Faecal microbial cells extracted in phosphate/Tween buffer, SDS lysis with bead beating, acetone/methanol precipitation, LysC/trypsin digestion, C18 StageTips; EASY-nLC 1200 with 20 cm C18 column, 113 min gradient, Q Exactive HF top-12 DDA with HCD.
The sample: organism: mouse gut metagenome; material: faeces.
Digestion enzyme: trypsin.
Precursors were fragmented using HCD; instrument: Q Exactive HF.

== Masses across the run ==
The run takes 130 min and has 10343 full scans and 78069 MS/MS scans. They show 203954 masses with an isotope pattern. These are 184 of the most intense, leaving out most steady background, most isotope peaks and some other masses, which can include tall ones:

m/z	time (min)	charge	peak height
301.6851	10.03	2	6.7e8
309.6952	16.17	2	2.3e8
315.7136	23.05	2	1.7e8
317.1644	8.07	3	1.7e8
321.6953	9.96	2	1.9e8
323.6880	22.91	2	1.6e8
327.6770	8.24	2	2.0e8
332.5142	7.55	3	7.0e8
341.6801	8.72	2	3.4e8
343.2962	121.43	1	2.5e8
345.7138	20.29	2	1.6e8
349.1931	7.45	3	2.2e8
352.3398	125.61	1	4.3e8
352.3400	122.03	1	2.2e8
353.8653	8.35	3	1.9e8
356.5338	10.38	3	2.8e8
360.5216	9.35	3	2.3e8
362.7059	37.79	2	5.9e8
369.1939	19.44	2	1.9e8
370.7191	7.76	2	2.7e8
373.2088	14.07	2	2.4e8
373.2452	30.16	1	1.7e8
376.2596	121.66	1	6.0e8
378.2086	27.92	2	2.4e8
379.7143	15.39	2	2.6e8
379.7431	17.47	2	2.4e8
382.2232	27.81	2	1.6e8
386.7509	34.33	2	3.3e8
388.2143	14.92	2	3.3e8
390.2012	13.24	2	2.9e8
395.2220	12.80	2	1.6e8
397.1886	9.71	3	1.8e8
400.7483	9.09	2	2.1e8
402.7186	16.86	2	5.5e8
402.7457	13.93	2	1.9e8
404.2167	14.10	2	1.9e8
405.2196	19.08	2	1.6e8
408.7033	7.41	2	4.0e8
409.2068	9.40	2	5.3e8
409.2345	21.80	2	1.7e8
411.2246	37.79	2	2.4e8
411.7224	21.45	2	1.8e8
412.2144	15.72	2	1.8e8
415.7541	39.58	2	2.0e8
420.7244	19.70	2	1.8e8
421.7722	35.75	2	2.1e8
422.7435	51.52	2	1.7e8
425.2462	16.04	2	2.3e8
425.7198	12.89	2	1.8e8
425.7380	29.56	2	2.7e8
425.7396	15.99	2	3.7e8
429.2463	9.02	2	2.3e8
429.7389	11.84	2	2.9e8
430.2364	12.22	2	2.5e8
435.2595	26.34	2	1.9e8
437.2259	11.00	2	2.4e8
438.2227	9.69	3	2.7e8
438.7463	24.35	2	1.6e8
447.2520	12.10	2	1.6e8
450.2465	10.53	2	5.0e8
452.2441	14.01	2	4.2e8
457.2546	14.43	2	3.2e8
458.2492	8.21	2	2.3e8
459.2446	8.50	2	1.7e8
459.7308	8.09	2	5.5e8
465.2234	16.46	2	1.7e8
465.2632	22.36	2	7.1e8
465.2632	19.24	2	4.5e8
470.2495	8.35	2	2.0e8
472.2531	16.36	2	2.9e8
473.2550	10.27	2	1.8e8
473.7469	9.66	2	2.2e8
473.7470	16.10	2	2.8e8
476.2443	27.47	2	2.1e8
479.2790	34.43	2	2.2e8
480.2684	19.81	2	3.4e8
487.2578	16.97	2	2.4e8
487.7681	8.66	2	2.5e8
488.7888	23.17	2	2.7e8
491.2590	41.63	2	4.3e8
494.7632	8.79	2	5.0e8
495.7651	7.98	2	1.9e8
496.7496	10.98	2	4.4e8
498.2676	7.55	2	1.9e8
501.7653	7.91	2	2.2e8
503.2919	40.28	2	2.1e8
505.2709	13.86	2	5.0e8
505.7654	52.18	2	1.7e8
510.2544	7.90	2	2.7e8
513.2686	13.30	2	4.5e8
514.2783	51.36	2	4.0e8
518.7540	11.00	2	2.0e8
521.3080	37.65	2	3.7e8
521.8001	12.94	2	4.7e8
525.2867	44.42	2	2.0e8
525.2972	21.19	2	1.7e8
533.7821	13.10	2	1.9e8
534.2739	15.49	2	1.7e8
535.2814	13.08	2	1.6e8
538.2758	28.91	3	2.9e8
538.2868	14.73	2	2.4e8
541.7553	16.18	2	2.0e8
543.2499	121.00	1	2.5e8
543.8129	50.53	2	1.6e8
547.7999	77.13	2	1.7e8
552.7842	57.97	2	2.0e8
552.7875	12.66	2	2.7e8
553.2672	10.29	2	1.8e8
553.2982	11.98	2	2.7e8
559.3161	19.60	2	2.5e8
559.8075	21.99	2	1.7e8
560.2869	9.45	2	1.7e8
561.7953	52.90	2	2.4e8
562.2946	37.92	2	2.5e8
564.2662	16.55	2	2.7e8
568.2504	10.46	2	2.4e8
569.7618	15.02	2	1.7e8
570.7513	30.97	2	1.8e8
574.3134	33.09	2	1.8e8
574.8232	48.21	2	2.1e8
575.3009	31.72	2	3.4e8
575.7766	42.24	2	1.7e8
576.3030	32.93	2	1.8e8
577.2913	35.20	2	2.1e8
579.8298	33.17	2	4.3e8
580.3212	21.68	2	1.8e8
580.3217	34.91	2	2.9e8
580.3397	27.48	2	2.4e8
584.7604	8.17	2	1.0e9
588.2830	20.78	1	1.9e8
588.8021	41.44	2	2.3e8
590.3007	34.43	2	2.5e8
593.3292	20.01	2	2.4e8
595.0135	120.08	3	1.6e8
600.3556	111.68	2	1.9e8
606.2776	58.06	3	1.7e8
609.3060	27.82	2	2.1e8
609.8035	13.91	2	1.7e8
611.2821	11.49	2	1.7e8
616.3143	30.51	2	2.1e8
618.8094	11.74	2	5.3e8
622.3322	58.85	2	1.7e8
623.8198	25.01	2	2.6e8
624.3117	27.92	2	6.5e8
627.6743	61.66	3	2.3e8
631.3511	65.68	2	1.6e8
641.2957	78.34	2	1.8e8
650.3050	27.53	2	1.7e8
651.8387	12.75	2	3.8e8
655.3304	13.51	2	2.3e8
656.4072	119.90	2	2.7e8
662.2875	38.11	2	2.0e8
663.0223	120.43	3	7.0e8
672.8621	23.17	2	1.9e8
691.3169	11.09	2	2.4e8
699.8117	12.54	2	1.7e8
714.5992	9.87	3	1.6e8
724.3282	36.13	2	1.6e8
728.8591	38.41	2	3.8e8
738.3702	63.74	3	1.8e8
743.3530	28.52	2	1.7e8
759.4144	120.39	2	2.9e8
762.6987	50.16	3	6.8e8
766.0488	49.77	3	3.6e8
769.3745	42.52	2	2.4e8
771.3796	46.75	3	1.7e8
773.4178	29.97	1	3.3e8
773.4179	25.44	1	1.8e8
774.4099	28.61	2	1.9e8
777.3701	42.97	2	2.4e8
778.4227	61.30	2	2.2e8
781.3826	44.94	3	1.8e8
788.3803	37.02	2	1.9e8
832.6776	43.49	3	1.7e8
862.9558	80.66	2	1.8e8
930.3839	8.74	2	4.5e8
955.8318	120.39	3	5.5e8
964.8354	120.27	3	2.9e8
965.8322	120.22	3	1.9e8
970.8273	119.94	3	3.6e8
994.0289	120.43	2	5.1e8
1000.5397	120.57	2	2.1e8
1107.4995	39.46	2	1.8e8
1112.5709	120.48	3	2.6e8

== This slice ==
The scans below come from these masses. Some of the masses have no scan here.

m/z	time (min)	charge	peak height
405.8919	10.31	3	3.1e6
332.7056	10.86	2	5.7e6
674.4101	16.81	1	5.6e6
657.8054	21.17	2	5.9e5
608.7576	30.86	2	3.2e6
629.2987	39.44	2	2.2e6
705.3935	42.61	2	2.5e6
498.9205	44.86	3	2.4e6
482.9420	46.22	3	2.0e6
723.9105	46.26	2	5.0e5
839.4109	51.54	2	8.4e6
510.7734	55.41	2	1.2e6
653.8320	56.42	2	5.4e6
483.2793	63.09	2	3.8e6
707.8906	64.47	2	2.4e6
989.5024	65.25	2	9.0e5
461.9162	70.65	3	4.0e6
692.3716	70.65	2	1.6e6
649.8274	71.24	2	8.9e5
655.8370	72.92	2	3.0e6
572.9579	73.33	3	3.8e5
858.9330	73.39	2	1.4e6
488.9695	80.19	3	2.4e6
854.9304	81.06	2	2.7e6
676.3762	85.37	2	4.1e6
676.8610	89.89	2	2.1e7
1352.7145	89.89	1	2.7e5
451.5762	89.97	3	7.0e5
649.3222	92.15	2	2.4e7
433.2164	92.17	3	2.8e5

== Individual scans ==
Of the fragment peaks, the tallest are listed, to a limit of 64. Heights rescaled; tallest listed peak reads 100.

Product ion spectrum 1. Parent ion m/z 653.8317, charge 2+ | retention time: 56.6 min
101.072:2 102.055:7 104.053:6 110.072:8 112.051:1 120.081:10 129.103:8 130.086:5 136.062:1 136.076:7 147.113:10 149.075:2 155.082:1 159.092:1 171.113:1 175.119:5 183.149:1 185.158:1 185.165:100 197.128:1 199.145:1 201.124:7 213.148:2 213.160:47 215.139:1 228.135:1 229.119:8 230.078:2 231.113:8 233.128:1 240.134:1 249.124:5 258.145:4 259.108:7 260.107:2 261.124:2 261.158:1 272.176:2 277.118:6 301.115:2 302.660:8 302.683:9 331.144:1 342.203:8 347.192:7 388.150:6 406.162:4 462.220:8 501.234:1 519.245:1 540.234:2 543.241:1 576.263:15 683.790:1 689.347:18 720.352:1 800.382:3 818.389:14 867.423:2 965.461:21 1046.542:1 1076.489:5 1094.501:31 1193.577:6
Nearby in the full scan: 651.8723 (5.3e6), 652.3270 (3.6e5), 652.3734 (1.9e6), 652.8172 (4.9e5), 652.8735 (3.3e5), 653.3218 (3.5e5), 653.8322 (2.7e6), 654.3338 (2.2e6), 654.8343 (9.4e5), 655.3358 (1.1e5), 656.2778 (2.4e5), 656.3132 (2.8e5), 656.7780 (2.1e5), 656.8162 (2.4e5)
Call: IVEFELNDAEK - 99%
Annotated peaks: {"a2": 185.165, "b2": 213.160, "y9": 1094.501, "y8": 965.461, "y6": 689.347, "y5": 576.263, "y7": 818.389, "imm(F)": 120.081, "y1": 147.113, "b3": 342.203, "y1-H2O": 129.103, "y4": 462.220, "int(VE)": 229.119, "y3": 347.192, "imm(E)": 102.055, "int(VE-CO)": 201.124, "int(EF-H2O)": 259.108, "int(EF)": 277.118, "y10": 1193.577, "int(EFE-H2O)": 388.150, "int(EF-CO)": 249.124, "y9-H2O": 1076.489, "y1-NH3": 130.086, "y2-H2O": 258.145, "int(EFE)": 406.162, "y7-H2O": 800.382, "int(NDA)": 301.115, "int(ND)": 230.078, "int(EFEL)": 519.245, "int(LN)": 228.135}

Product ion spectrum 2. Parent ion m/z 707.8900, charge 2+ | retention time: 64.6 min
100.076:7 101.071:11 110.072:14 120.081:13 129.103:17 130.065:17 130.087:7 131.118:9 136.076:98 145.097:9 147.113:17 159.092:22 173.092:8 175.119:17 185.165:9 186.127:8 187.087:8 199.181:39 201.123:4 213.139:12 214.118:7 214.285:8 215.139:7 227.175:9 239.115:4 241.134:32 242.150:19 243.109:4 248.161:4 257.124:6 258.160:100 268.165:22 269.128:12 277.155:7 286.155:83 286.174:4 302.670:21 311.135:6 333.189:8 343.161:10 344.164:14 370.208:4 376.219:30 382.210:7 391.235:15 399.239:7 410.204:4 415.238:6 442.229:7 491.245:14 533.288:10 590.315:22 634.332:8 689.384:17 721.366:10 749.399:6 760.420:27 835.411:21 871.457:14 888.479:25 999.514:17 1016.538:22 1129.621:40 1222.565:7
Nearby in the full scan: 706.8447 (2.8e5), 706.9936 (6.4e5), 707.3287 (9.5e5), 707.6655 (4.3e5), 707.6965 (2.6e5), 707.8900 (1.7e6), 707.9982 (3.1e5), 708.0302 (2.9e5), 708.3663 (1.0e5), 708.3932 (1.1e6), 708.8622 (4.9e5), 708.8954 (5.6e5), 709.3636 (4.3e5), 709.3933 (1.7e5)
Call: WVIQQAVVDGATK - 99%
Annotated peaks: {"a2": 258.160, "b2": 286.155, "y11": 1129.621, "y4": 376.219, "y8": 760.420, "y9": 888.479, "y6": 590.315, "imm(W)": 159.092, "y10": 1016.538, "int(IQ)": 242.150, "y1": 147.113, "y10-NH3": 999.514, "y1-H2O": 129.103, "y7": 689.384, "y9-NH3": 871.457, "y5": 491.245, "imm(Q)": 101.071, "int(VDGA)": 343.161, "int(AT-CO)": 145.097, "int(AT)": 173.092, "b3": 399.239, "y1-NH3": 130.087, "int(QQ)": 257.124, "int(IQQ)": 370.208, "y2": 248.161}

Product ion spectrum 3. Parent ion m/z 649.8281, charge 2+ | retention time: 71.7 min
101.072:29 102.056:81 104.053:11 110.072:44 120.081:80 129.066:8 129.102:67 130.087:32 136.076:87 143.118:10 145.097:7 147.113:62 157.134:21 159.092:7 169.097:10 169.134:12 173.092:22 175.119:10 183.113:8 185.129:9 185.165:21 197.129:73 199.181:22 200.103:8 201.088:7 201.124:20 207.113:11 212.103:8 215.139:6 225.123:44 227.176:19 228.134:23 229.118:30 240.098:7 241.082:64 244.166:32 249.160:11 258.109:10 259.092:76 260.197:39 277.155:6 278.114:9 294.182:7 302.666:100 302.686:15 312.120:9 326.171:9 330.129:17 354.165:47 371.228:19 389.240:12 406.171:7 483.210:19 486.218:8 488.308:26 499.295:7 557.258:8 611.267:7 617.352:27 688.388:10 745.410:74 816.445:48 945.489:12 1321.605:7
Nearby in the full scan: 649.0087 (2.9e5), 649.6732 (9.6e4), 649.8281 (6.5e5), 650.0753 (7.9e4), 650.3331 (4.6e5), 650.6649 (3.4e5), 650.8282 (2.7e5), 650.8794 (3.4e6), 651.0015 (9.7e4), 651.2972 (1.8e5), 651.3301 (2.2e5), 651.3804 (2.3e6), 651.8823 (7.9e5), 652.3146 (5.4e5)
Call: [Gln->pyro-Glu]-QLEEAGAEVELK - 99%
Annotated peaks: {"imm(E)": 102.056, "y7": 745.410, "a2": 197.129, "y1-H2O": 129.102, "y1": 147.113, "y8": 816.445, "b3": 354.165, "b2": 225.123, "y2": 260.197, "y1-NH3": 130.087, "imm(Q)": 101.072, "y5": 617.352, "y4": 488.308, "y3-H2O": 371.228, "b4": 483.210, "int(EEA)": 330.129, "y3": 389.240, "y9": 945.489, "b2-H2O": 207.113, "y6": 688.388, "int(EAG)": 258.109, "int(EEA-H2O)": 312.120, "a3": 326.171, "int(AGA)": 200.103, "b6": 611.267, "int(EAG-H2O)": 240.098}

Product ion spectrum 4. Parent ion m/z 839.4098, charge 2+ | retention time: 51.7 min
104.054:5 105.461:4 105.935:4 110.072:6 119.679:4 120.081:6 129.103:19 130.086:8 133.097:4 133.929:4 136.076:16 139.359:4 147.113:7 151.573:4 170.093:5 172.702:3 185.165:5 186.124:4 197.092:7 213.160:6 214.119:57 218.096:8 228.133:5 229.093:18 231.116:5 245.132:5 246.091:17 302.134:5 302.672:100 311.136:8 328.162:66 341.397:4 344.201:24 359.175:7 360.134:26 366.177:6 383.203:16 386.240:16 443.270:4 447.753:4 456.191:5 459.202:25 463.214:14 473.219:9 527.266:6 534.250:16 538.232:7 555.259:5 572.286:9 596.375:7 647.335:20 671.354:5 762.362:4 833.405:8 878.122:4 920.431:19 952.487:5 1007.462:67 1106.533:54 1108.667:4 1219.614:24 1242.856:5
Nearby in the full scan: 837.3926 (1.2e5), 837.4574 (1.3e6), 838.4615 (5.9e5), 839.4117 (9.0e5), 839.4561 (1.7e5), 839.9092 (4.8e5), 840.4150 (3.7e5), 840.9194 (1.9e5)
Call: VNNMIVSSADLANSDK - 99%
Annotated peaks: {"y10": 1007.462, "b3": 328.162, "b2": 214.119, "y11": 1106.533, "int(NNM)": 360.134, "b4": 459.202, "int(MIV)": 344.201, "y12": 1219.614, "y6": 647.335, "y9": 920.431, "y1-H2O": 129.103, "int(NN)": 229.093, "int(NM)": 246.091, "y5": 534.250, "y4": 463.214, "int(NNMI)": 473.219, "b5": 572.286, "int(NM-CO)": 218.096, "y1-NH3": 130.086, "y8": 833.405, "b3-NH3": 311.136, "y1": 147.113, "int(NMI)": 359.175, "b2-NH3": 197.092, "int(IV)": 213.160, "imm(M)": 104.054, "b6": 671.354, "int(IV-CO)": 185.165, "b5-NH3": 555.259, "int(MI)": 245.132, "y7": 762.362, "a2": 186.124}

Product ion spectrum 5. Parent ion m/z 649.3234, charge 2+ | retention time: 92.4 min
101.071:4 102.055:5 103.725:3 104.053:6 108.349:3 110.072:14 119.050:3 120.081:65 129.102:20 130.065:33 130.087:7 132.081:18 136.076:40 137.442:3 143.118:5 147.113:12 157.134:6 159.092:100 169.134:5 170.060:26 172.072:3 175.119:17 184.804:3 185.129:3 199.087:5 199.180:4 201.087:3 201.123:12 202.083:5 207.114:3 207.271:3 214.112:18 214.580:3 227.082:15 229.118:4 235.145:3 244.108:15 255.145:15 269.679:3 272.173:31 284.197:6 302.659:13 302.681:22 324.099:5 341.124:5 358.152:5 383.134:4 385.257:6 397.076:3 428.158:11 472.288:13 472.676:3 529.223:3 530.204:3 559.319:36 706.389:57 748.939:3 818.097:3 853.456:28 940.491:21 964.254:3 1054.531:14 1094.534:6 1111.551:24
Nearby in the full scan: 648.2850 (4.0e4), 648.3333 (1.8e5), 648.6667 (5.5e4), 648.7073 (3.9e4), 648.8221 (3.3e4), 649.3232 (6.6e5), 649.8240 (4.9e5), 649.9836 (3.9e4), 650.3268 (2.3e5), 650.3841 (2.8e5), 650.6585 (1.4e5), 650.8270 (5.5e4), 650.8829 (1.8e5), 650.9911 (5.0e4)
Call: WGNSFFSSLPR - 99%
Annotated peaks: {"imm(W)": 159.092, "imm(F)": 120.081, "y6": 706.389, "y5": 559.319, "y2": 272.173, "y7": 853.456, "y10": 1111.551, "y8": 940.491, "y1": 175.119, "y2-NH3": 255.145, "b2": 244.108, "y9": 1054.531, "y4": 472.288, "int(SL)": 201.123, "b4-NH3": 428.158, "y10-NH3": 1094.534, "y3": 385.257, "b3-NH3": 341.124, "b3": 358.152, "int(NS)": 202.083, "int(GN)": 172.072}

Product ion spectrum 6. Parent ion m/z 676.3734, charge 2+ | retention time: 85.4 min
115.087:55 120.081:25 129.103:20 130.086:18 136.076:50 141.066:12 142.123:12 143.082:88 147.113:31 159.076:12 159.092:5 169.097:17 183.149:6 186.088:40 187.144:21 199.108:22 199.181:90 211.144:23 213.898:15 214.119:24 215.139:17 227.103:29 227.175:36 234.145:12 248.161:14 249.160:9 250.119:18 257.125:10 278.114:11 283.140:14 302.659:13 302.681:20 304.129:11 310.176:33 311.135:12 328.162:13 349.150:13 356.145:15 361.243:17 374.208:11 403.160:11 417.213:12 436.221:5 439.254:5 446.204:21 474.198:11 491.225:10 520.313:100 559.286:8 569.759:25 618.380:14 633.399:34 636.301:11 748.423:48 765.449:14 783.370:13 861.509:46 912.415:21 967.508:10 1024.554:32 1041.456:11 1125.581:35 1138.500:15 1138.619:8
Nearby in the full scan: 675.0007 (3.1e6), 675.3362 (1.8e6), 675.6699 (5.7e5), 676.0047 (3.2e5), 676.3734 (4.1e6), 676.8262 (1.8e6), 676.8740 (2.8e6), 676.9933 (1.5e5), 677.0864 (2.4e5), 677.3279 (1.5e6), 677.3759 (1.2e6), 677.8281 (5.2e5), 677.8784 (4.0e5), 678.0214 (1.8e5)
Call: AAANYLDLPLYK - 90%
Annotated peaks: {"y4": 520.313, "b2": 143.082, "a2": 115.087, "imm(Y)": 136.076, "y6": 748.423, "y7": 861.509, "int(AN)": 186.088, "y5": 633.399, "y2": 310.176, "y1": 147.113, "b3": 214.119, "int(LP)": 211.144, "y1-H2O": 129.103, "y1-NH3": 130.086, "int(NY-CO)": 250.119, "int(ANY)": 349.150, "b4": 328.162, "b4-NH3": 311.135, "b5-NH3": 474.198, "int(PLY)": 374.208, "int(NY)": 278.114, "b5": 491.225, "int(AAN)": 257.125, "y9": 1138.619, "int(LP-CO)": 183.149, "int(LDLP)": 439.254}

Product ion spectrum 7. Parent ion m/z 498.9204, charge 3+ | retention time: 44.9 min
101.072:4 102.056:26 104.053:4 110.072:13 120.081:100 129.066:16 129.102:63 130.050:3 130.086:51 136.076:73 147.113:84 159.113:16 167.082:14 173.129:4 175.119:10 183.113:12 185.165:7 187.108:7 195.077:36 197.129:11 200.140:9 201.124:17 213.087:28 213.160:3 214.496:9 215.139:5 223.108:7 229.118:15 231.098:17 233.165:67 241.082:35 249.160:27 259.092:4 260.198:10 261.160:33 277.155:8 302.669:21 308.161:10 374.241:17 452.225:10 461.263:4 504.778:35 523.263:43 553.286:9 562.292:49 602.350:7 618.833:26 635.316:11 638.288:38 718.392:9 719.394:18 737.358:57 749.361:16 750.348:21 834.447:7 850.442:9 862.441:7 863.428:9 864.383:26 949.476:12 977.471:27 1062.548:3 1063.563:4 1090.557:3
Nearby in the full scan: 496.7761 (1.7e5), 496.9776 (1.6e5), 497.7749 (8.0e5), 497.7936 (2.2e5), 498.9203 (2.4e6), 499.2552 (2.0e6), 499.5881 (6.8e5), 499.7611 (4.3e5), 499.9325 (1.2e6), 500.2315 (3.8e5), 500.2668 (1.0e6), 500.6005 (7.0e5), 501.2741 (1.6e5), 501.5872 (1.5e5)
Call: EELDSYRLDNIK - 99%
Annotated peaks: {"y1": 147.113, "imm(Y)": 136.076, "y1-H2O": 129.102, "y1-NH3": 130.086, "y9++": 562.292, "b2-H2O": 241.082, "y8++": 504.778, "a1": 102.056, "y10++": 618.833, "a2": 231.098, "y3": 374.241, "y2": 260.198, "y9-H2O++": 553.286, "y5": 602.350, "y7++": 461.263, "b2": 259.092}

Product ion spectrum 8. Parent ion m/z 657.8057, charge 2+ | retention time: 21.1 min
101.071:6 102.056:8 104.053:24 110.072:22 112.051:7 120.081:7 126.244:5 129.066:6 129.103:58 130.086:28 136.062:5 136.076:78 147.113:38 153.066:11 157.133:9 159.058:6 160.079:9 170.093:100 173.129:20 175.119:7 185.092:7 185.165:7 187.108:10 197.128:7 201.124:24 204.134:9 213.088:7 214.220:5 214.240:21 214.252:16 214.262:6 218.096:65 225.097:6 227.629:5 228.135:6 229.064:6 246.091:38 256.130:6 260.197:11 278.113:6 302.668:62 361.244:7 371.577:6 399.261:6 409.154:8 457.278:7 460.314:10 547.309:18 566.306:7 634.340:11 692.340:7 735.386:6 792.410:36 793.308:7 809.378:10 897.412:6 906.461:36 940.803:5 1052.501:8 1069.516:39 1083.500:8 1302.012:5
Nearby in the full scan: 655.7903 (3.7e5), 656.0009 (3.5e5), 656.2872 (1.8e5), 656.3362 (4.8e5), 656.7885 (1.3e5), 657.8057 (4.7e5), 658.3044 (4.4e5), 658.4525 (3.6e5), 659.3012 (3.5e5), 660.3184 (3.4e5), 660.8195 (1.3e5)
Call: NMYNGTSGSE[Methyl]LK - 85%
Annotated peaks: {"imm(Y)": 136.076, "a2": 218.096, "y1-H2O": 129.103, "y10": 1069.516, "b2": 246.091, "y1": 147.113, "y8": 792.410, "y9": 906.461, "y1-NH3": 130.086, "imm(M)": 104.053, "y5": 547.309, "y6": 634.340, "y2": 260.197, "b3": 409.154, "b2-NH3": 229.064, "y7": 735.386, "int(YN)": 278.113}

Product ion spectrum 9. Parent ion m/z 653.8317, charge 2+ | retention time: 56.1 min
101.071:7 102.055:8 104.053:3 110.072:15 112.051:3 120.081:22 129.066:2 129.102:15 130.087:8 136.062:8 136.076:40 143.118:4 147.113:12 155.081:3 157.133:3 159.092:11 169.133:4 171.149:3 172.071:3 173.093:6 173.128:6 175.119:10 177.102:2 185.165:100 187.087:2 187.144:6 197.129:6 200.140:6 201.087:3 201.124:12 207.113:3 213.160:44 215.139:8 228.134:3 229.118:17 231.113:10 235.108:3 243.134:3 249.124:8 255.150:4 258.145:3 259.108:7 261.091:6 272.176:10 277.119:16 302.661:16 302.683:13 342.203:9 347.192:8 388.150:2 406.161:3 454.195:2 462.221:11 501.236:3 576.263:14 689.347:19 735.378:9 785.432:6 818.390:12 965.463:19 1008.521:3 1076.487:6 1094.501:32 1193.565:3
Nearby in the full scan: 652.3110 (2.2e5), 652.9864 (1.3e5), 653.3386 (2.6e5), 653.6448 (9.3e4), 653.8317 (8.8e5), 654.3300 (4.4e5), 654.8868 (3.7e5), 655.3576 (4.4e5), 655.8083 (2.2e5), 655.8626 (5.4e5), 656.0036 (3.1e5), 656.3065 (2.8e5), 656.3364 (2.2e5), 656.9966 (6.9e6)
Same precursor as scan 1. Shared peaks include that scan's y3, y4, y5, y6, y7, y8, y9 and y10.
Call: IVEFELNDAEK - 99%
Annotated peaks: {"a2": 185.165, "b2": 213.160, "y9": 1094.501, "imm(F)": 120.081, "y8": 965.463, "y6": 689.347, "int(VE)": 229.118, "int(EF)": 277.119, "y1-H2O": 129.102, "y5": 576.263, "y1": 147.113, "y7": 818.390, "int(VE-CO)": 201.124, "y4": 462.221, "b3": 342.203, "y3": 347.192, "y1-NH3": 130.087, "int(EF-CO)": 249.124, "imm(E)": 102.055, "int(EL-CO)": 215.139, "int(EF-H2O)": 259.108, "int(LN-CO)": 200.140, "y9-H2O": 1076.487, "int(AE-CO)": 173.093, "int(LN)": 228.134, "y10": 1193.565, "y2-H2O": 258.145, "int(AE)": 201.087, "int(EFE)": 406.161, "int(EL)": 243.134, "int(EFE-H2O)": 388.150}

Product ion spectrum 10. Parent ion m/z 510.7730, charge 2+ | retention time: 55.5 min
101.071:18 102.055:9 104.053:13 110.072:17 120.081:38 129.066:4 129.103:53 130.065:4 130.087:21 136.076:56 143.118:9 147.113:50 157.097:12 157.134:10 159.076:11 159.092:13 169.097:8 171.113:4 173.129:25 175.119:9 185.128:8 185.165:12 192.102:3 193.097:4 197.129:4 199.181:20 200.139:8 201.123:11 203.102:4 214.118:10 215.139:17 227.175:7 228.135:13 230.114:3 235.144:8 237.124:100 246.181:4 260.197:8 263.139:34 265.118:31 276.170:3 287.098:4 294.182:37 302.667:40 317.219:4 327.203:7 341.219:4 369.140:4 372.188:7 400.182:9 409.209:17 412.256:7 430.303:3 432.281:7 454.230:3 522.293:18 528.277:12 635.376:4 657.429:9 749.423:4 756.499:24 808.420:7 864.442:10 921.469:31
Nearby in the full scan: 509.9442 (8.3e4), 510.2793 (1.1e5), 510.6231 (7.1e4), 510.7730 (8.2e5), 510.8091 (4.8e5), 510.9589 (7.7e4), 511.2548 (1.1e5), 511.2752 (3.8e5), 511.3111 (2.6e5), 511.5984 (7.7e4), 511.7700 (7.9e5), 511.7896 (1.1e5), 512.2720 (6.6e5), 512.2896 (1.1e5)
Call: VGDNIIDFK - 99%
Annotated peaks: {"a2": 129.103, "y1": 147.113, "imm(F)": 120.081, "y2": 294.182, "y8": 921.469, "y1-NH3": 130.087, "y4": 522.293, "y3": 409.209, "b2": 157.097, "y7": 864.442, "int(GDNI)": 400.182, "y6": 749.423, "int(NII)": 341.219, "y5": 635.376, "int(GDN)": 287.098, "b4-NH3": 369.140, "y2-H2O": 276.170}

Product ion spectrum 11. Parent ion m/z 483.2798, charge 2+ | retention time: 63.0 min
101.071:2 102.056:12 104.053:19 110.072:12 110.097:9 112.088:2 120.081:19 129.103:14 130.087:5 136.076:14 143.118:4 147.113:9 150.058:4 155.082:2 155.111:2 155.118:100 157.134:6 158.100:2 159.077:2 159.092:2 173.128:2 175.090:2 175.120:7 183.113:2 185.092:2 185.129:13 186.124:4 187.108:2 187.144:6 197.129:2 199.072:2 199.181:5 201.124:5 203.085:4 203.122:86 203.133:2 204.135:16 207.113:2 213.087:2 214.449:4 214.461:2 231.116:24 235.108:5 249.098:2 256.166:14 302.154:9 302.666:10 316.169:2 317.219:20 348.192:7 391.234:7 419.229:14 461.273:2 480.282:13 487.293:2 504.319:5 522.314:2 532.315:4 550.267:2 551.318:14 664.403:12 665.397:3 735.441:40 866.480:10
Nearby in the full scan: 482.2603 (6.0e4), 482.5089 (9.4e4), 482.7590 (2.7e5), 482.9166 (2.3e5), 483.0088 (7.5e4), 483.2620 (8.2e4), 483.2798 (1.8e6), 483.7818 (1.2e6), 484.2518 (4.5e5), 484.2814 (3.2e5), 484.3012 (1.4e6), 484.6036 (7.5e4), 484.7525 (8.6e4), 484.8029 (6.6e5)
Call: VMALAYLGK - 99%
Annotated peaks: {"a2": 203.122, "y7": 735.441, "b2": 231.116, "y3": 317.219, "imm(M)": 104.053, "y2": 204.135, "int(ALA)": 256.166, "imm(Y)": 136.076, "int(ALAY)": 419.229, "y5": 551.318, "y1-H2O": 129.103, "y4": 480.282, "int(AL)": 185.129, "y6": 664.403, "y8": 866.480, "b3": 302.154, "y1": 147.113, "int(LAY)": 348.192, "int(AL-CO)": 157.134, "y1-NH3": 130.087, "int(AY)": 235.108, "int(MA)": 203.085, "y2-H2O": 186.124, "int(MAL)": 316.169, "int(MA-CO)": 175.090, "int(AY-CO)": 207.113, "y2-NH3": 187.108, "int(LAYL)": 461.273}

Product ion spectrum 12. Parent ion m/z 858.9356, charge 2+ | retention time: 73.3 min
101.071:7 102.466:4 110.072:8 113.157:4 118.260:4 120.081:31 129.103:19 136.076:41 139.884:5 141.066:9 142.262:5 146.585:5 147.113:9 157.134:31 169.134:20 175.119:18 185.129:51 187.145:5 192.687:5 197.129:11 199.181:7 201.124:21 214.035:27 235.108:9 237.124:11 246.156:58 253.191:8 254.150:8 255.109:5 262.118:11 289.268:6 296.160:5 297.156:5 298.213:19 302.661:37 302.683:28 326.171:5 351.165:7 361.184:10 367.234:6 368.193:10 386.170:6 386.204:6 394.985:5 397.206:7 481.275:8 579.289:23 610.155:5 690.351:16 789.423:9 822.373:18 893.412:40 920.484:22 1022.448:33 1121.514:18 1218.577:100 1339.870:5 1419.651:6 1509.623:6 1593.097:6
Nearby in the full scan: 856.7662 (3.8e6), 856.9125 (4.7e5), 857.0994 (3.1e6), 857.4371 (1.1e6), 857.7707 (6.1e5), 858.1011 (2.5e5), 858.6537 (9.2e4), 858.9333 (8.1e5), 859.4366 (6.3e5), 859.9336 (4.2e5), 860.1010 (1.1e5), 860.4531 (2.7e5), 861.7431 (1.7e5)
Call: ALLSNPVEAQDAFDAR - 99%
Annotated peaks: {"y11": 1218.577, "y2": 246.156, "b2": 185.129, "y8": 893.412, "y9": 1022.448, "a2": 157.134, "imm(F)": 120.081, "y5": 579.289, "int(LS)": 201.124, "int(PV-CO)": 169.134, "b3": 298.213, "y1": 175.119, "y10": 1121.514, "y7": 822.373, "int(PV)": 197.129, "y3": 361.184, "b5-H2O": 481.275, "imm(Q)": 101.071, "int(PVEA)": 397.206, "y13": 1419.651, "b4-H2O": 367.234, "int(AQDA)": 386.170, "int(PVE)": 326.171}

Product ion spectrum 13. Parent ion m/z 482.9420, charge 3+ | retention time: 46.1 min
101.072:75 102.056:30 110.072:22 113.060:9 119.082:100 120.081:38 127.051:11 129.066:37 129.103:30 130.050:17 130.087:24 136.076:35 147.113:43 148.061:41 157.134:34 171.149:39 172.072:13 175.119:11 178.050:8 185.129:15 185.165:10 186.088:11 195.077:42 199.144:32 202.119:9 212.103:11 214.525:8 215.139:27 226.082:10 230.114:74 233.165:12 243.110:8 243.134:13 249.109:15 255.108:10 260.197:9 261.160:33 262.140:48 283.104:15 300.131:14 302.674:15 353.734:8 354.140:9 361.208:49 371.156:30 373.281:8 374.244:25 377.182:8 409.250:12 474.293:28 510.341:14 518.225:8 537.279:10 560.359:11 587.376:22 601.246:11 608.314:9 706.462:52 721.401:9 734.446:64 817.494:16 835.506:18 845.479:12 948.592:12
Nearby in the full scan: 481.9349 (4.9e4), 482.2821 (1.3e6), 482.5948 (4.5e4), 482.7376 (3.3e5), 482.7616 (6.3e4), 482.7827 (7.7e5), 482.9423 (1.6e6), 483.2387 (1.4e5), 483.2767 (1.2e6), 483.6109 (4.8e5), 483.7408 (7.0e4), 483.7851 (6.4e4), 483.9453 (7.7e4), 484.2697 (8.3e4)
Call: GAGNQAIEPVHLLK - 99%
Annotated peaks: {"a2": 101.072, "y6": 706.462, "y1": 147.113, "b2": 129.066, "y1-H2O": 129.103, "imm(E)": 102.056, "y1-NH3": 130.087, "imm(H)": 110.072, "y7": 835.506, "y7-H2O": 817.494, "b4-NH3": 283.104, "y4": 510.341, "b4": 300.131, "y7-H2O++": 409.250, "y8": 948.592, "int(PVHLL)": 560.359, "b3": 186.088, "y2": 260.197, "int(AGN)": 243.110, "y3": 373.281, "y6++": 353.734}

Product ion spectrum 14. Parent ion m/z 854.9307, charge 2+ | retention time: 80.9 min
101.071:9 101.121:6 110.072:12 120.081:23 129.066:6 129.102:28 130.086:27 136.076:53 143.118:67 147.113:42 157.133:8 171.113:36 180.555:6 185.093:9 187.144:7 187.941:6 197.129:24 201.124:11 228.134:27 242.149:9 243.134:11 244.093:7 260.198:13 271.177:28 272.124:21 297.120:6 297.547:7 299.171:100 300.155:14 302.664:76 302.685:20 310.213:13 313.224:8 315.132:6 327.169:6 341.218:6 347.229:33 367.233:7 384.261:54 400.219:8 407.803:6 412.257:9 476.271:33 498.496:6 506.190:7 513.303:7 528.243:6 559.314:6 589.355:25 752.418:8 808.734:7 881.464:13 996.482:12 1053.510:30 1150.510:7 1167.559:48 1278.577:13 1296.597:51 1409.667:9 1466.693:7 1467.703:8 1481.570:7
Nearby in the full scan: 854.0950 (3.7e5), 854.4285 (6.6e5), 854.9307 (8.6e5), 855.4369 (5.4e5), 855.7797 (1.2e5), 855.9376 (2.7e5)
Call: AGIGIENGDEYLESIK selected as M+1 - 99%
Annotated peaks: {"b4": 299.171, "int(GI-CO)": 143.118, "a5": 384.261, "imm(Y)": 136.076, "y11": 1296.597, "y10": 1167.559, "y1": 147.113, "int(GI)": 171.113, "y4": 476.271, "y3": 347.229, "y9": 1053.510, "a4": 271.177, "y1-H2O": 129.102, "y1-NH3": 130.086, "int(GIG)": 228.134, "y5": 589.355, "int(GIE)": 300.155, "y7": 881.464, "y11-H2O": 1278.577, "y2": 260.198, "y8": 996.482, "int(SI)": 201.124, "int(IE)": 243.134, "b3": 242.149, "b5": 412.257, "a2": 101.071, "y12": 1409.667, "y6": 752.418, "y13 iso1": 1467.703, "int(EN)": 244.093, "y10-NH3": 1150.510, "y13": 1466.693, "int(GIGI)": 341.218, "b2": 129.066}

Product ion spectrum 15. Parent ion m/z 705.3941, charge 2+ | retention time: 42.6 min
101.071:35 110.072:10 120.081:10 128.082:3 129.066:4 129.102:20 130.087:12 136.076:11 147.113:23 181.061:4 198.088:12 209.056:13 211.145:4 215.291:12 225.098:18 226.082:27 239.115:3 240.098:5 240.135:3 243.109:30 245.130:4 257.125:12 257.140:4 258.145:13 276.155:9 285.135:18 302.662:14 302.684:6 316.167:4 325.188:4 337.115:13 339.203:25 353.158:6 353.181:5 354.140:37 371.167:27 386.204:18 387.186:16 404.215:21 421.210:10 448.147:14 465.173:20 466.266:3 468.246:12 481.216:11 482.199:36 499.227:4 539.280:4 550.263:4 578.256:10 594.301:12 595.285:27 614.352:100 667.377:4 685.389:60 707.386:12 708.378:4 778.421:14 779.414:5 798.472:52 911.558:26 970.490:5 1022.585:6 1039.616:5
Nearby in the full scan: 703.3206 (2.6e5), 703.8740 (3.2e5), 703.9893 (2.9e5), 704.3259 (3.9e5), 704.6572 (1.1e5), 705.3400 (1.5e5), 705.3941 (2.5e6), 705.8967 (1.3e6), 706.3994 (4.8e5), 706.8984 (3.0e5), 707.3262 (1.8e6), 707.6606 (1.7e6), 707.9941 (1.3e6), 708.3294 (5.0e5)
Call: QNQQLLAPIQEK - 99%
Annotated peaks: {"y5": 614.352, "y6": 685.389, "y7": 798.472, "b3-NH3": 354.140, "b4-NH3": 482.199, "a1": 101.071, "b2": 243.109, "b2-NH3": 226.082, "b5-NH3": 595.285, "b3": 371.167, "y8": 911.558, "int(PIQ)": 339.203, "y1": 147.113, "y3": 404.215, "y1-H2O": 129.102, "y3-H2O": 386.204, "b2-H2O": 225.098, "y3-NH3": 387.186, "b7-H2O": 778.421, "y2-H2O": 258.145, "int(PIQE)": 468.246, "y1-NH3": 130.087, "b5-H2O": 594.301, "b6-H2O": 707.386, "int(QQ)": 257.125, "b4-H2O": 481.216, "y2": 276.155, "y9-NH3": 1022.585, "b3-H2O": 353.158, "y9": 1039.616, "int(PI)": 211.145, "b4": 499.227, "y6-H2O": 667.377}

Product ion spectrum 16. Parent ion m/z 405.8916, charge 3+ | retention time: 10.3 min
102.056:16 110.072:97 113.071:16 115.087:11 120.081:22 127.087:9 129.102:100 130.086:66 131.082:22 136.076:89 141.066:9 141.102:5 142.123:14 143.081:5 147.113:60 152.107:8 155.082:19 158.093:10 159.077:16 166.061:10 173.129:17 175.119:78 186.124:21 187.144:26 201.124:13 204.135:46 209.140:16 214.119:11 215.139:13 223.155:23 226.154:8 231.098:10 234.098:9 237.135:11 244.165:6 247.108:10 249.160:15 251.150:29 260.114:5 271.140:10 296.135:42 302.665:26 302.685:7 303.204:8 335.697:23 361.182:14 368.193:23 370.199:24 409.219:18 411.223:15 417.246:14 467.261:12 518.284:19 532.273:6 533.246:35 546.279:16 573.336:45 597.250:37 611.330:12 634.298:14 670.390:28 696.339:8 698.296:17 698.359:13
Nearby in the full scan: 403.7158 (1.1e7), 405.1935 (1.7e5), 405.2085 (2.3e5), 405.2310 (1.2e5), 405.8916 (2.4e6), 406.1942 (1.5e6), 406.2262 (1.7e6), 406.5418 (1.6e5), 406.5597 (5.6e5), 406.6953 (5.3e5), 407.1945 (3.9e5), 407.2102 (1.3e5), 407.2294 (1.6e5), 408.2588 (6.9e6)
Call: GTHIHPGVNVGK - 99%
Annotated peaks: {"y1-H2O": 129.102, "imm(H)": 110.072, "y1-NH3": 130.086, "y1": 147.113, "y2": 204.135, "y6": 573.336, "b3": 296.135, "y7": 670.390, "int(PGVN)": 368.193, "y7++": 335.697, "a2": 131.082, "y2-H2O": 186.124, "a5": 518.284, "b4": 409.219, "b2": 159.077, "b5": 546.279, "y4": 417.246, "int(PGVNV)": 467.261, "int(GVN)": 271.140, "b2-H2O": 141.066, "y3++": 152.107, "y3": 303.204}

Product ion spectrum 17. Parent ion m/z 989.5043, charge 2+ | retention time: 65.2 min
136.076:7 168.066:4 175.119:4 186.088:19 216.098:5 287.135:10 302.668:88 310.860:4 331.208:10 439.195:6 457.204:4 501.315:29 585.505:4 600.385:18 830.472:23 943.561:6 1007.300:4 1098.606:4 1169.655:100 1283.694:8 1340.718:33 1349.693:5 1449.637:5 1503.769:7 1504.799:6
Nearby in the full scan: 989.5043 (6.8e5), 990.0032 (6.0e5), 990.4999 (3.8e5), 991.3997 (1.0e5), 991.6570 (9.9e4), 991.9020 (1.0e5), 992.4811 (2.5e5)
Call: ANTSTYGNPEITEVGIGVR - 99%
Annotated peaks: {"y11": 1169.655, "y13": 1340.718, "y5": 501.315, "y8": 830.472, "b2": 186.088, "y6": 600.385, "y3": 331.208, "b3": 287.135, "y12": 1283.694, "imm(Y)": 136.076, "y14": 1503.769, "y9": 943.561, "int(NT)": 216.098, "b5-H2O": 457.204, "y1": 175.119}

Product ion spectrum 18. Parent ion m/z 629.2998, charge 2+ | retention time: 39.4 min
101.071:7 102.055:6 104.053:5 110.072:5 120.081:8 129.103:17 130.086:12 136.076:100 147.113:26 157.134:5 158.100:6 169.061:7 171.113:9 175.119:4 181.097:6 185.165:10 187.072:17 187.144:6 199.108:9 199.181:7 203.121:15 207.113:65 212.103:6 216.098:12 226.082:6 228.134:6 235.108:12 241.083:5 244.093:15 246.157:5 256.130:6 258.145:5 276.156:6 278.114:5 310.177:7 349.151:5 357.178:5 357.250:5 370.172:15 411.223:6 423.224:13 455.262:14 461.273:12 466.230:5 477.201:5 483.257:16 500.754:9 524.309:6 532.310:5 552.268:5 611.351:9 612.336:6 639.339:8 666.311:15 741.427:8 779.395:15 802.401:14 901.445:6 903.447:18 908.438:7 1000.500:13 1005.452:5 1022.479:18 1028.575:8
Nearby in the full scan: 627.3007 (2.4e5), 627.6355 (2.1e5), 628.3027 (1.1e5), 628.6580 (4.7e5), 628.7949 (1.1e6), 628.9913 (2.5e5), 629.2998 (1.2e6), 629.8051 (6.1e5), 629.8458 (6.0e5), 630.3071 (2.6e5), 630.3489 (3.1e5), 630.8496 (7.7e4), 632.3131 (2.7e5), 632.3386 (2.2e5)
Call: AYNEINEFEK selected as M+1 - 99%
Annotated peaks: {"imm(Y)": 136.076, "a2": 207.113, "y1": 147.113, "y8": 1022.479, "y1-H2O": 129.103, "y5": 666.311, "int(NE)": 244.093, "y6": 779.395, "y3": 423.224, "int(NE-CO)": 216.098, "b2": 235.108, "y1-NH3": 130.086, "imm(F)": 120.081, "y7": 908.438, "int(NE-H2O)": 226.082, "y2": 276.156, "imm(E)": 102.055, "int(IN)": 228.134, "y2-H2O": 258.145, "b3": 349.151, "y8-NH3": 1005.452, "y4": 552.268, "int(NEI)": 357.178, "int(YN)": 278.114}

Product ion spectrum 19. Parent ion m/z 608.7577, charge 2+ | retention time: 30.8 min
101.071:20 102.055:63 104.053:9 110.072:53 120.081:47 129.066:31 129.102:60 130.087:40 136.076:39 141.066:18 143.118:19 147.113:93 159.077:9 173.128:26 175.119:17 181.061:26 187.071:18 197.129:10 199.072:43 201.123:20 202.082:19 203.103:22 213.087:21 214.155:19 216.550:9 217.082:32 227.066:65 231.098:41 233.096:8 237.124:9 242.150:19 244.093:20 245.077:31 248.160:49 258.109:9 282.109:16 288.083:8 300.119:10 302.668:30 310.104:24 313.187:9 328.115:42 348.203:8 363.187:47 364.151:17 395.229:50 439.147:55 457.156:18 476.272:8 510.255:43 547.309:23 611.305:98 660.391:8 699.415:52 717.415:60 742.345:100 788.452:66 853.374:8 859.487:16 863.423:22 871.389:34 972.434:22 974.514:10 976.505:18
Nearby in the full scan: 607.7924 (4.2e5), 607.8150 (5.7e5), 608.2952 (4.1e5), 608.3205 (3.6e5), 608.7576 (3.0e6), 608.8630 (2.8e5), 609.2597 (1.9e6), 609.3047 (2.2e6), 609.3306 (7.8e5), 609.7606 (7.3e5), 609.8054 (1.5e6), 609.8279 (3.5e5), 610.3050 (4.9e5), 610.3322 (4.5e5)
Call: EDTEMTDFTK - 99%
Annotated peaks: {"y6": 742.345, "y5": 611.305, "y1": 147.113, "b2-H2O": 227.066, "a1": 102.055, "y1-H2O": 129.102, "y3": 395.229, "y2": 248.160, "imm(F)": 120.081, "y4": 510.255, "b3-H2O": 328.115, "int(TE)": 231.098, "y1-NH3": 130.087, "y7": 871.389, "a2": 217.082, "b2": 245.077, "int(TE-CO)": 203.103, "y8": 972.434, "int(TE-H2O)": 213.087, "b4-H2O": 457.156, "int(TDF)": 364.151, "imm(M)": 104.053, "y7-H2O": 853.374, "int(MT)": 233.096}
Further peaks fit a co-eluting peptide: AGDDAAGLAISEK (2+, m/z 609.31): b2 129.066, b3 244.093, y3 363.187, y4 476.272, y5 547.309, y6 660.391, y7 717.415, y8 788.452, y9 859.487, y10 974.514

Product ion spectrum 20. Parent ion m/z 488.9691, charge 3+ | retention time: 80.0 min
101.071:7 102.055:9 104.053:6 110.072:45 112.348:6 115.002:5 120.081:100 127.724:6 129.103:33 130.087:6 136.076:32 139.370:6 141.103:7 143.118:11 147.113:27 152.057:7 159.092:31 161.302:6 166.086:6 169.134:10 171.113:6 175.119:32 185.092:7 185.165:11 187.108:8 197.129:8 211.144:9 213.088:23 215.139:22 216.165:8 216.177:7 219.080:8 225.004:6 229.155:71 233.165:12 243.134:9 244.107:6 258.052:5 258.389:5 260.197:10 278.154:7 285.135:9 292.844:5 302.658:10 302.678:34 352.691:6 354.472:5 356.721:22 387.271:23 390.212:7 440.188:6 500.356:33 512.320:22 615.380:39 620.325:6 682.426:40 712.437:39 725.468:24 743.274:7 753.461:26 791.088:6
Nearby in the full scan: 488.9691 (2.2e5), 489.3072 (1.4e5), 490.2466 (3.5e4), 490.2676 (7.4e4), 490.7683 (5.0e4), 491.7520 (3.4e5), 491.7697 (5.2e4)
Call: RLLD[Methyl]LGAPDIIVR - 55%; R[Methyl]LLDLGAPDIIVR - 25%
Too few site-determining ions to place the modification firmly.
Annotated peaks for the leading candidate: {"b6": 682.426, "y6": 712.437, "y5": 615.380, "y4": 500.356, "y1": 175.119, "b7": 753.461, "a7": 725.468, "y3": 387.271, "b4": 512.320, "y6++": 356.721}

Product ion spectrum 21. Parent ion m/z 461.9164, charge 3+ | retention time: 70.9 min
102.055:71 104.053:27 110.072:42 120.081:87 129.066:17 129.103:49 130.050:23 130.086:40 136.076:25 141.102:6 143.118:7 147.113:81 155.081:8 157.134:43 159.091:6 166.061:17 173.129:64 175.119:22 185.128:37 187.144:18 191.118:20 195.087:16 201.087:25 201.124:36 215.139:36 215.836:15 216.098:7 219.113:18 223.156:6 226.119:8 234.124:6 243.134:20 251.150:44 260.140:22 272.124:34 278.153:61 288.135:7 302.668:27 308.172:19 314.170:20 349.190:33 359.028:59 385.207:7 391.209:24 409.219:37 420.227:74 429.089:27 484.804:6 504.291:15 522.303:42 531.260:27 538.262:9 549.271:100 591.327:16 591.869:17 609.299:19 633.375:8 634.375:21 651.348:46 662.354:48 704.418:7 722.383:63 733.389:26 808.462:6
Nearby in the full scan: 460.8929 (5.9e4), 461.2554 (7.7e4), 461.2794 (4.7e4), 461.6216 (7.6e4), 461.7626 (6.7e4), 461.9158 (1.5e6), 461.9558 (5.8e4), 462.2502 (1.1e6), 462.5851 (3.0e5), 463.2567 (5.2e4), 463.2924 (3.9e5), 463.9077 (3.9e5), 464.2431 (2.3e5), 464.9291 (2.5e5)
Call: IHGTIEALEAAMK - 99%
Annotated peaks: {"y5": 549.271, "y1": 147.113, "y4": 420.227, "imm(E)": 102.055, "b7": 722.383, "y2": 278.153, "y1-H2O": 129.103, "y6": 662.354, "b6": 651.348, "b2": 251.150, "int(AL-CO)": 157.134, "b5": 522.303, "imm(H)": 110.072, "y1-NH3": 130.086, "b4": 409.219, "int(AL)": 185.128, "int(TI)": 215.139, "int(EAA)": 272.124, "y3": 349.190, "y5-H2O": 531.260, "imm(M)": 104.053, "y7": 733.389, "int(EA)": 201.087, "b4-H2O": 391.209, "int(IEA)": 314.170, "int(IE)": 243.134, "b3": 308.172, "int(TI-CO)": 187.144, "int(HG)": 195.087, "b5-H2O": 504.291, "int(ALEA)": 385.207, "a2": 223.156}

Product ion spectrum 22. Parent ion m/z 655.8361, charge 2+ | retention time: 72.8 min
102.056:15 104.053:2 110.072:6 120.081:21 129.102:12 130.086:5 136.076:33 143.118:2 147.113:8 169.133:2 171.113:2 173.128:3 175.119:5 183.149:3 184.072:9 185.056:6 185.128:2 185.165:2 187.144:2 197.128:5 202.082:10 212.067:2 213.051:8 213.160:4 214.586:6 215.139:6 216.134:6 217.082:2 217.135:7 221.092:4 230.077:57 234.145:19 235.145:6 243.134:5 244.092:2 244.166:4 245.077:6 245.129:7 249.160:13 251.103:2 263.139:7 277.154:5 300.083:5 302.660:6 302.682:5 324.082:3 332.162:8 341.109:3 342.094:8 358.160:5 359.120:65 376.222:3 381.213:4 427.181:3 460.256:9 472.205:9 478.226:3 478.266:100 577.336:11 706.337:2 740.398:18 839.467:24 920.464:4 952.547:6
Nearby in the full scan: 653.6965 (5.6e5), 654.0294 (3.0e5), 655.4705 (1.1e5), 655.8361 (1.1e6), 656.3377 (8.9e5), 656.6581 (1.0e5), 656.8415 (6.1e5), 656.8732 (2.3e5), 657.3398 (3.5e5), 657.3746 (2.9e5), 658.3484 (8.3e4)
Call: NDEIVYVPFSK - 99%
Annotated peaks: {"y4": 478.266, "b3": 359.120, "b2": 230.077, "imm(Y)": 136.076, "y7": 839.467, "imm(F)": 120.081, "y2": 234.145, "y6": 740.398, "imm(E)": 102.056, "y1-H2O": 129.102, "y5": 577.336, "a2": 202.082, "b4": 472.205, "y4-H2O": 460.256, "b3-NH3": 342.094, "b2-NH3": 213.051, "int(PFS)": 332.162, "y1": 147.113, "int(VY)": 263.139, "int(PF-CO)": 217.135, "int(PF)": 245.129, "int(EI-CO)": 215.139, "int(DE)": 245.077, "y8": 952.547, "int(VY-CO)": 235.145, "y2-H2O": 216.134, "int(VP)": 197.128, "int(EI)": 243.134, "y1-NH3": 130.086, "int(DEI)": 358.160, "y3": 381.213, "int(IV)": 213.160, "b3-H2O": 341.109, "int(IVY)": 376.222, "b2-H2O": 212.067, "int(IV-CO)": 185.165, "int(DE-CO)": 217.082, "int(VP-CO)": 169.133}

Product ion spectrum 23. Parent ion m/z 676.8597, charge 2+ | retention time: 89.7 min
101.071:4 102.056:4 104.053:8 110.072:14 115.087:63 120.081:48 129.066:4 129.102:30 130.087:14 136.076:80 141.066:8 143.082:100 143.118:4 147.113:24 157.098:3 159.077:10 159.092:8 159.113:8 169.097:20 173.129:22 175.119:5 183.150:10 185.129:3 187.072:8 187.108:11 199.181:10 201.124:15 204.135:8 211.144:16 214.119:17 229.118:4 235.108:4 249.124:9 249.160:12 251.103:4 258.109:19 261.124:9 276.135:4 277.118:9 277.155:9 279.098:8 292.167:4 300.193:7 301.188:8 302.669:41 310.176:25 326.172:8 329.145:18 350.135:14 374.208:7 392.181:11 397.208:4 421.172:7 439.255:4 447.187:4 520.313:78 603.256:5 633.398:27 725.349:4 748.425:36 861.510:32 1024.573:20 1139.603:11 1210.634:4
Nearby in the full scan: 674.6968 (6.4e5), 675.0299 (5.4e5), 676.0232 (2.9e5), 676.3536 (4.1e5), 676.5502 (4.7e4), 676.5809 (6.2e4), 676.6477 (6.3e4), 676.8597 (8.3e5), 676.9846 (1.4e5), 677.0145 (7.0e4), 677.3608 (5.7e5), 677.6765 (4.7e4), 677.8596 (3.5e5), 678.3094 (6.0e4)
Relative to scan 6, the neutral mass is about 0.97 Da heavier. The peaks in common include that scan's b2, b3, y1, y2, y4, y5, y6 and y7. Shifted by that mass: that scan's y9 to 1139.603.
Call: AAAN[Deamidated]YLDLPLYK - 99%
Annotated peaks: {"b2": 143.082, "imm(Y)": 136.076, "y4": 520.313, "a2": 115.087, "y6": 748.425, "y7": 861.510, "y1-H2O": 129.102, "y5": 633.398, "y2": 310.176, "y1": 147.113, "y8": 1024.573, "int(AAN[Deamidated])": 258.109, "b4": 329.145, "b3": 214.119, "int(LP)": 211.144, "int(LD-CO)": 201.124, "y1-NH3": 130.087, "int(AN[Deamidated]Y)": 350.135, "int(YL-CO)": 249.160, "y9": 1139.603, "int(N[Deamidated]YL)": 392.181, "int(AN[Deamidated]-CO)": 159.077, "int(LP-CO)": 183.150, "int(YL)": 277.155, "int(N[Deamidated]Y)": 279.098, "int(AN[Deamidated])": 187.072, "int(DLP)": 326.172, "int(AAN[Deamidated]Y)": 421.172, "int(PLY)": 374.208, "y10": 1210.634, "y2-H2O": 292.167, "int(LDLP)": 439.255, "int(N[Deamidated]Y-CO)": 251.103, "int(LD)": 229.118}

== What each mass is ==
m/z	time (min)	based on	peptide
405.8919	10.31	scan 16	GTHIHPGVNVGK
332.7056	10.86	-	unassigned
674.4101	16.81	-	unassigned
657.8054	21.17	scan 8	NMYNGTSGSE[Methyl]LK
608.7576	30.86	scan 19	EDTEMTDFTK
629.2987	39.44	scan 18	AYNEINEFEK selected as M+1
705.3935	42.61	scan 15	QNQQLLAPIQEK
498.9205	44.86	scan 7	EELDSYRLDNIK
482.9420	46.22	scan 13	GAGNQAIEPVHLLK
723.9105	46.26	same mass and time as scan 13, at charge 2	GAGNQAIEPVHLLK
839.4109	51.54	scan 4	VNNMIVSSADLANSDK
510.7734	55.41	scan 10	VGDNIIDFK
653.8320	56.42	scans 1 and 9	IVEFELNDAEK
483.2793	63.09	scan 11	VMALAYLGK
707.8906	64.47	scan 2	WVIQQAVVDGATK
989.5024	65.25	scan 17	ANTSTYGNPEITEVGIGVR
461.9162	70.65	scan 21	IHGTIEALEAAMK
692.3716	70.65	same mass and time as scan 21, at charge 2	IHGTIEALEAAMK
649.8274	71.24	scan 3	[Gln->pyro-Glu]-QLEEAGAEVELK
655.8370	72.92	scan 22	NDEIVYVPFSK
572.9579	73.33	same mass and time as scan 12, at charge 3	ALLSNPVEAQDAFDAR
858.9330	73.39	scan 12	ALLSNPVEAQDAFDAR
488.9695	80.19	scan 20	RLLD[Methyl]LGAPDIIVR (site uncertain)
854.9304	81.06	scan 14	AGIGIENGDEYLESIK selected as M+1
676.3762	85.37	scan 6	AAANYLDLPLYK
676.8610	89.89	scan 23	AAAN[Deamidated]YLDLPLYK
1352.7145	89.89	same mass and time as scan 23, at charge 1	AAAN[Deamidated]YLDLPLYK
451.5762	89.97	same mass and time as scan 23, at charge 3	AAAN[Deamidated]YLDLPLYK
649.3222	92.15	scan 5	WGNSFFSSLPR
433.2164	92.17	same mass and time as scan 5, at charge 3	WGNSFFSSLPR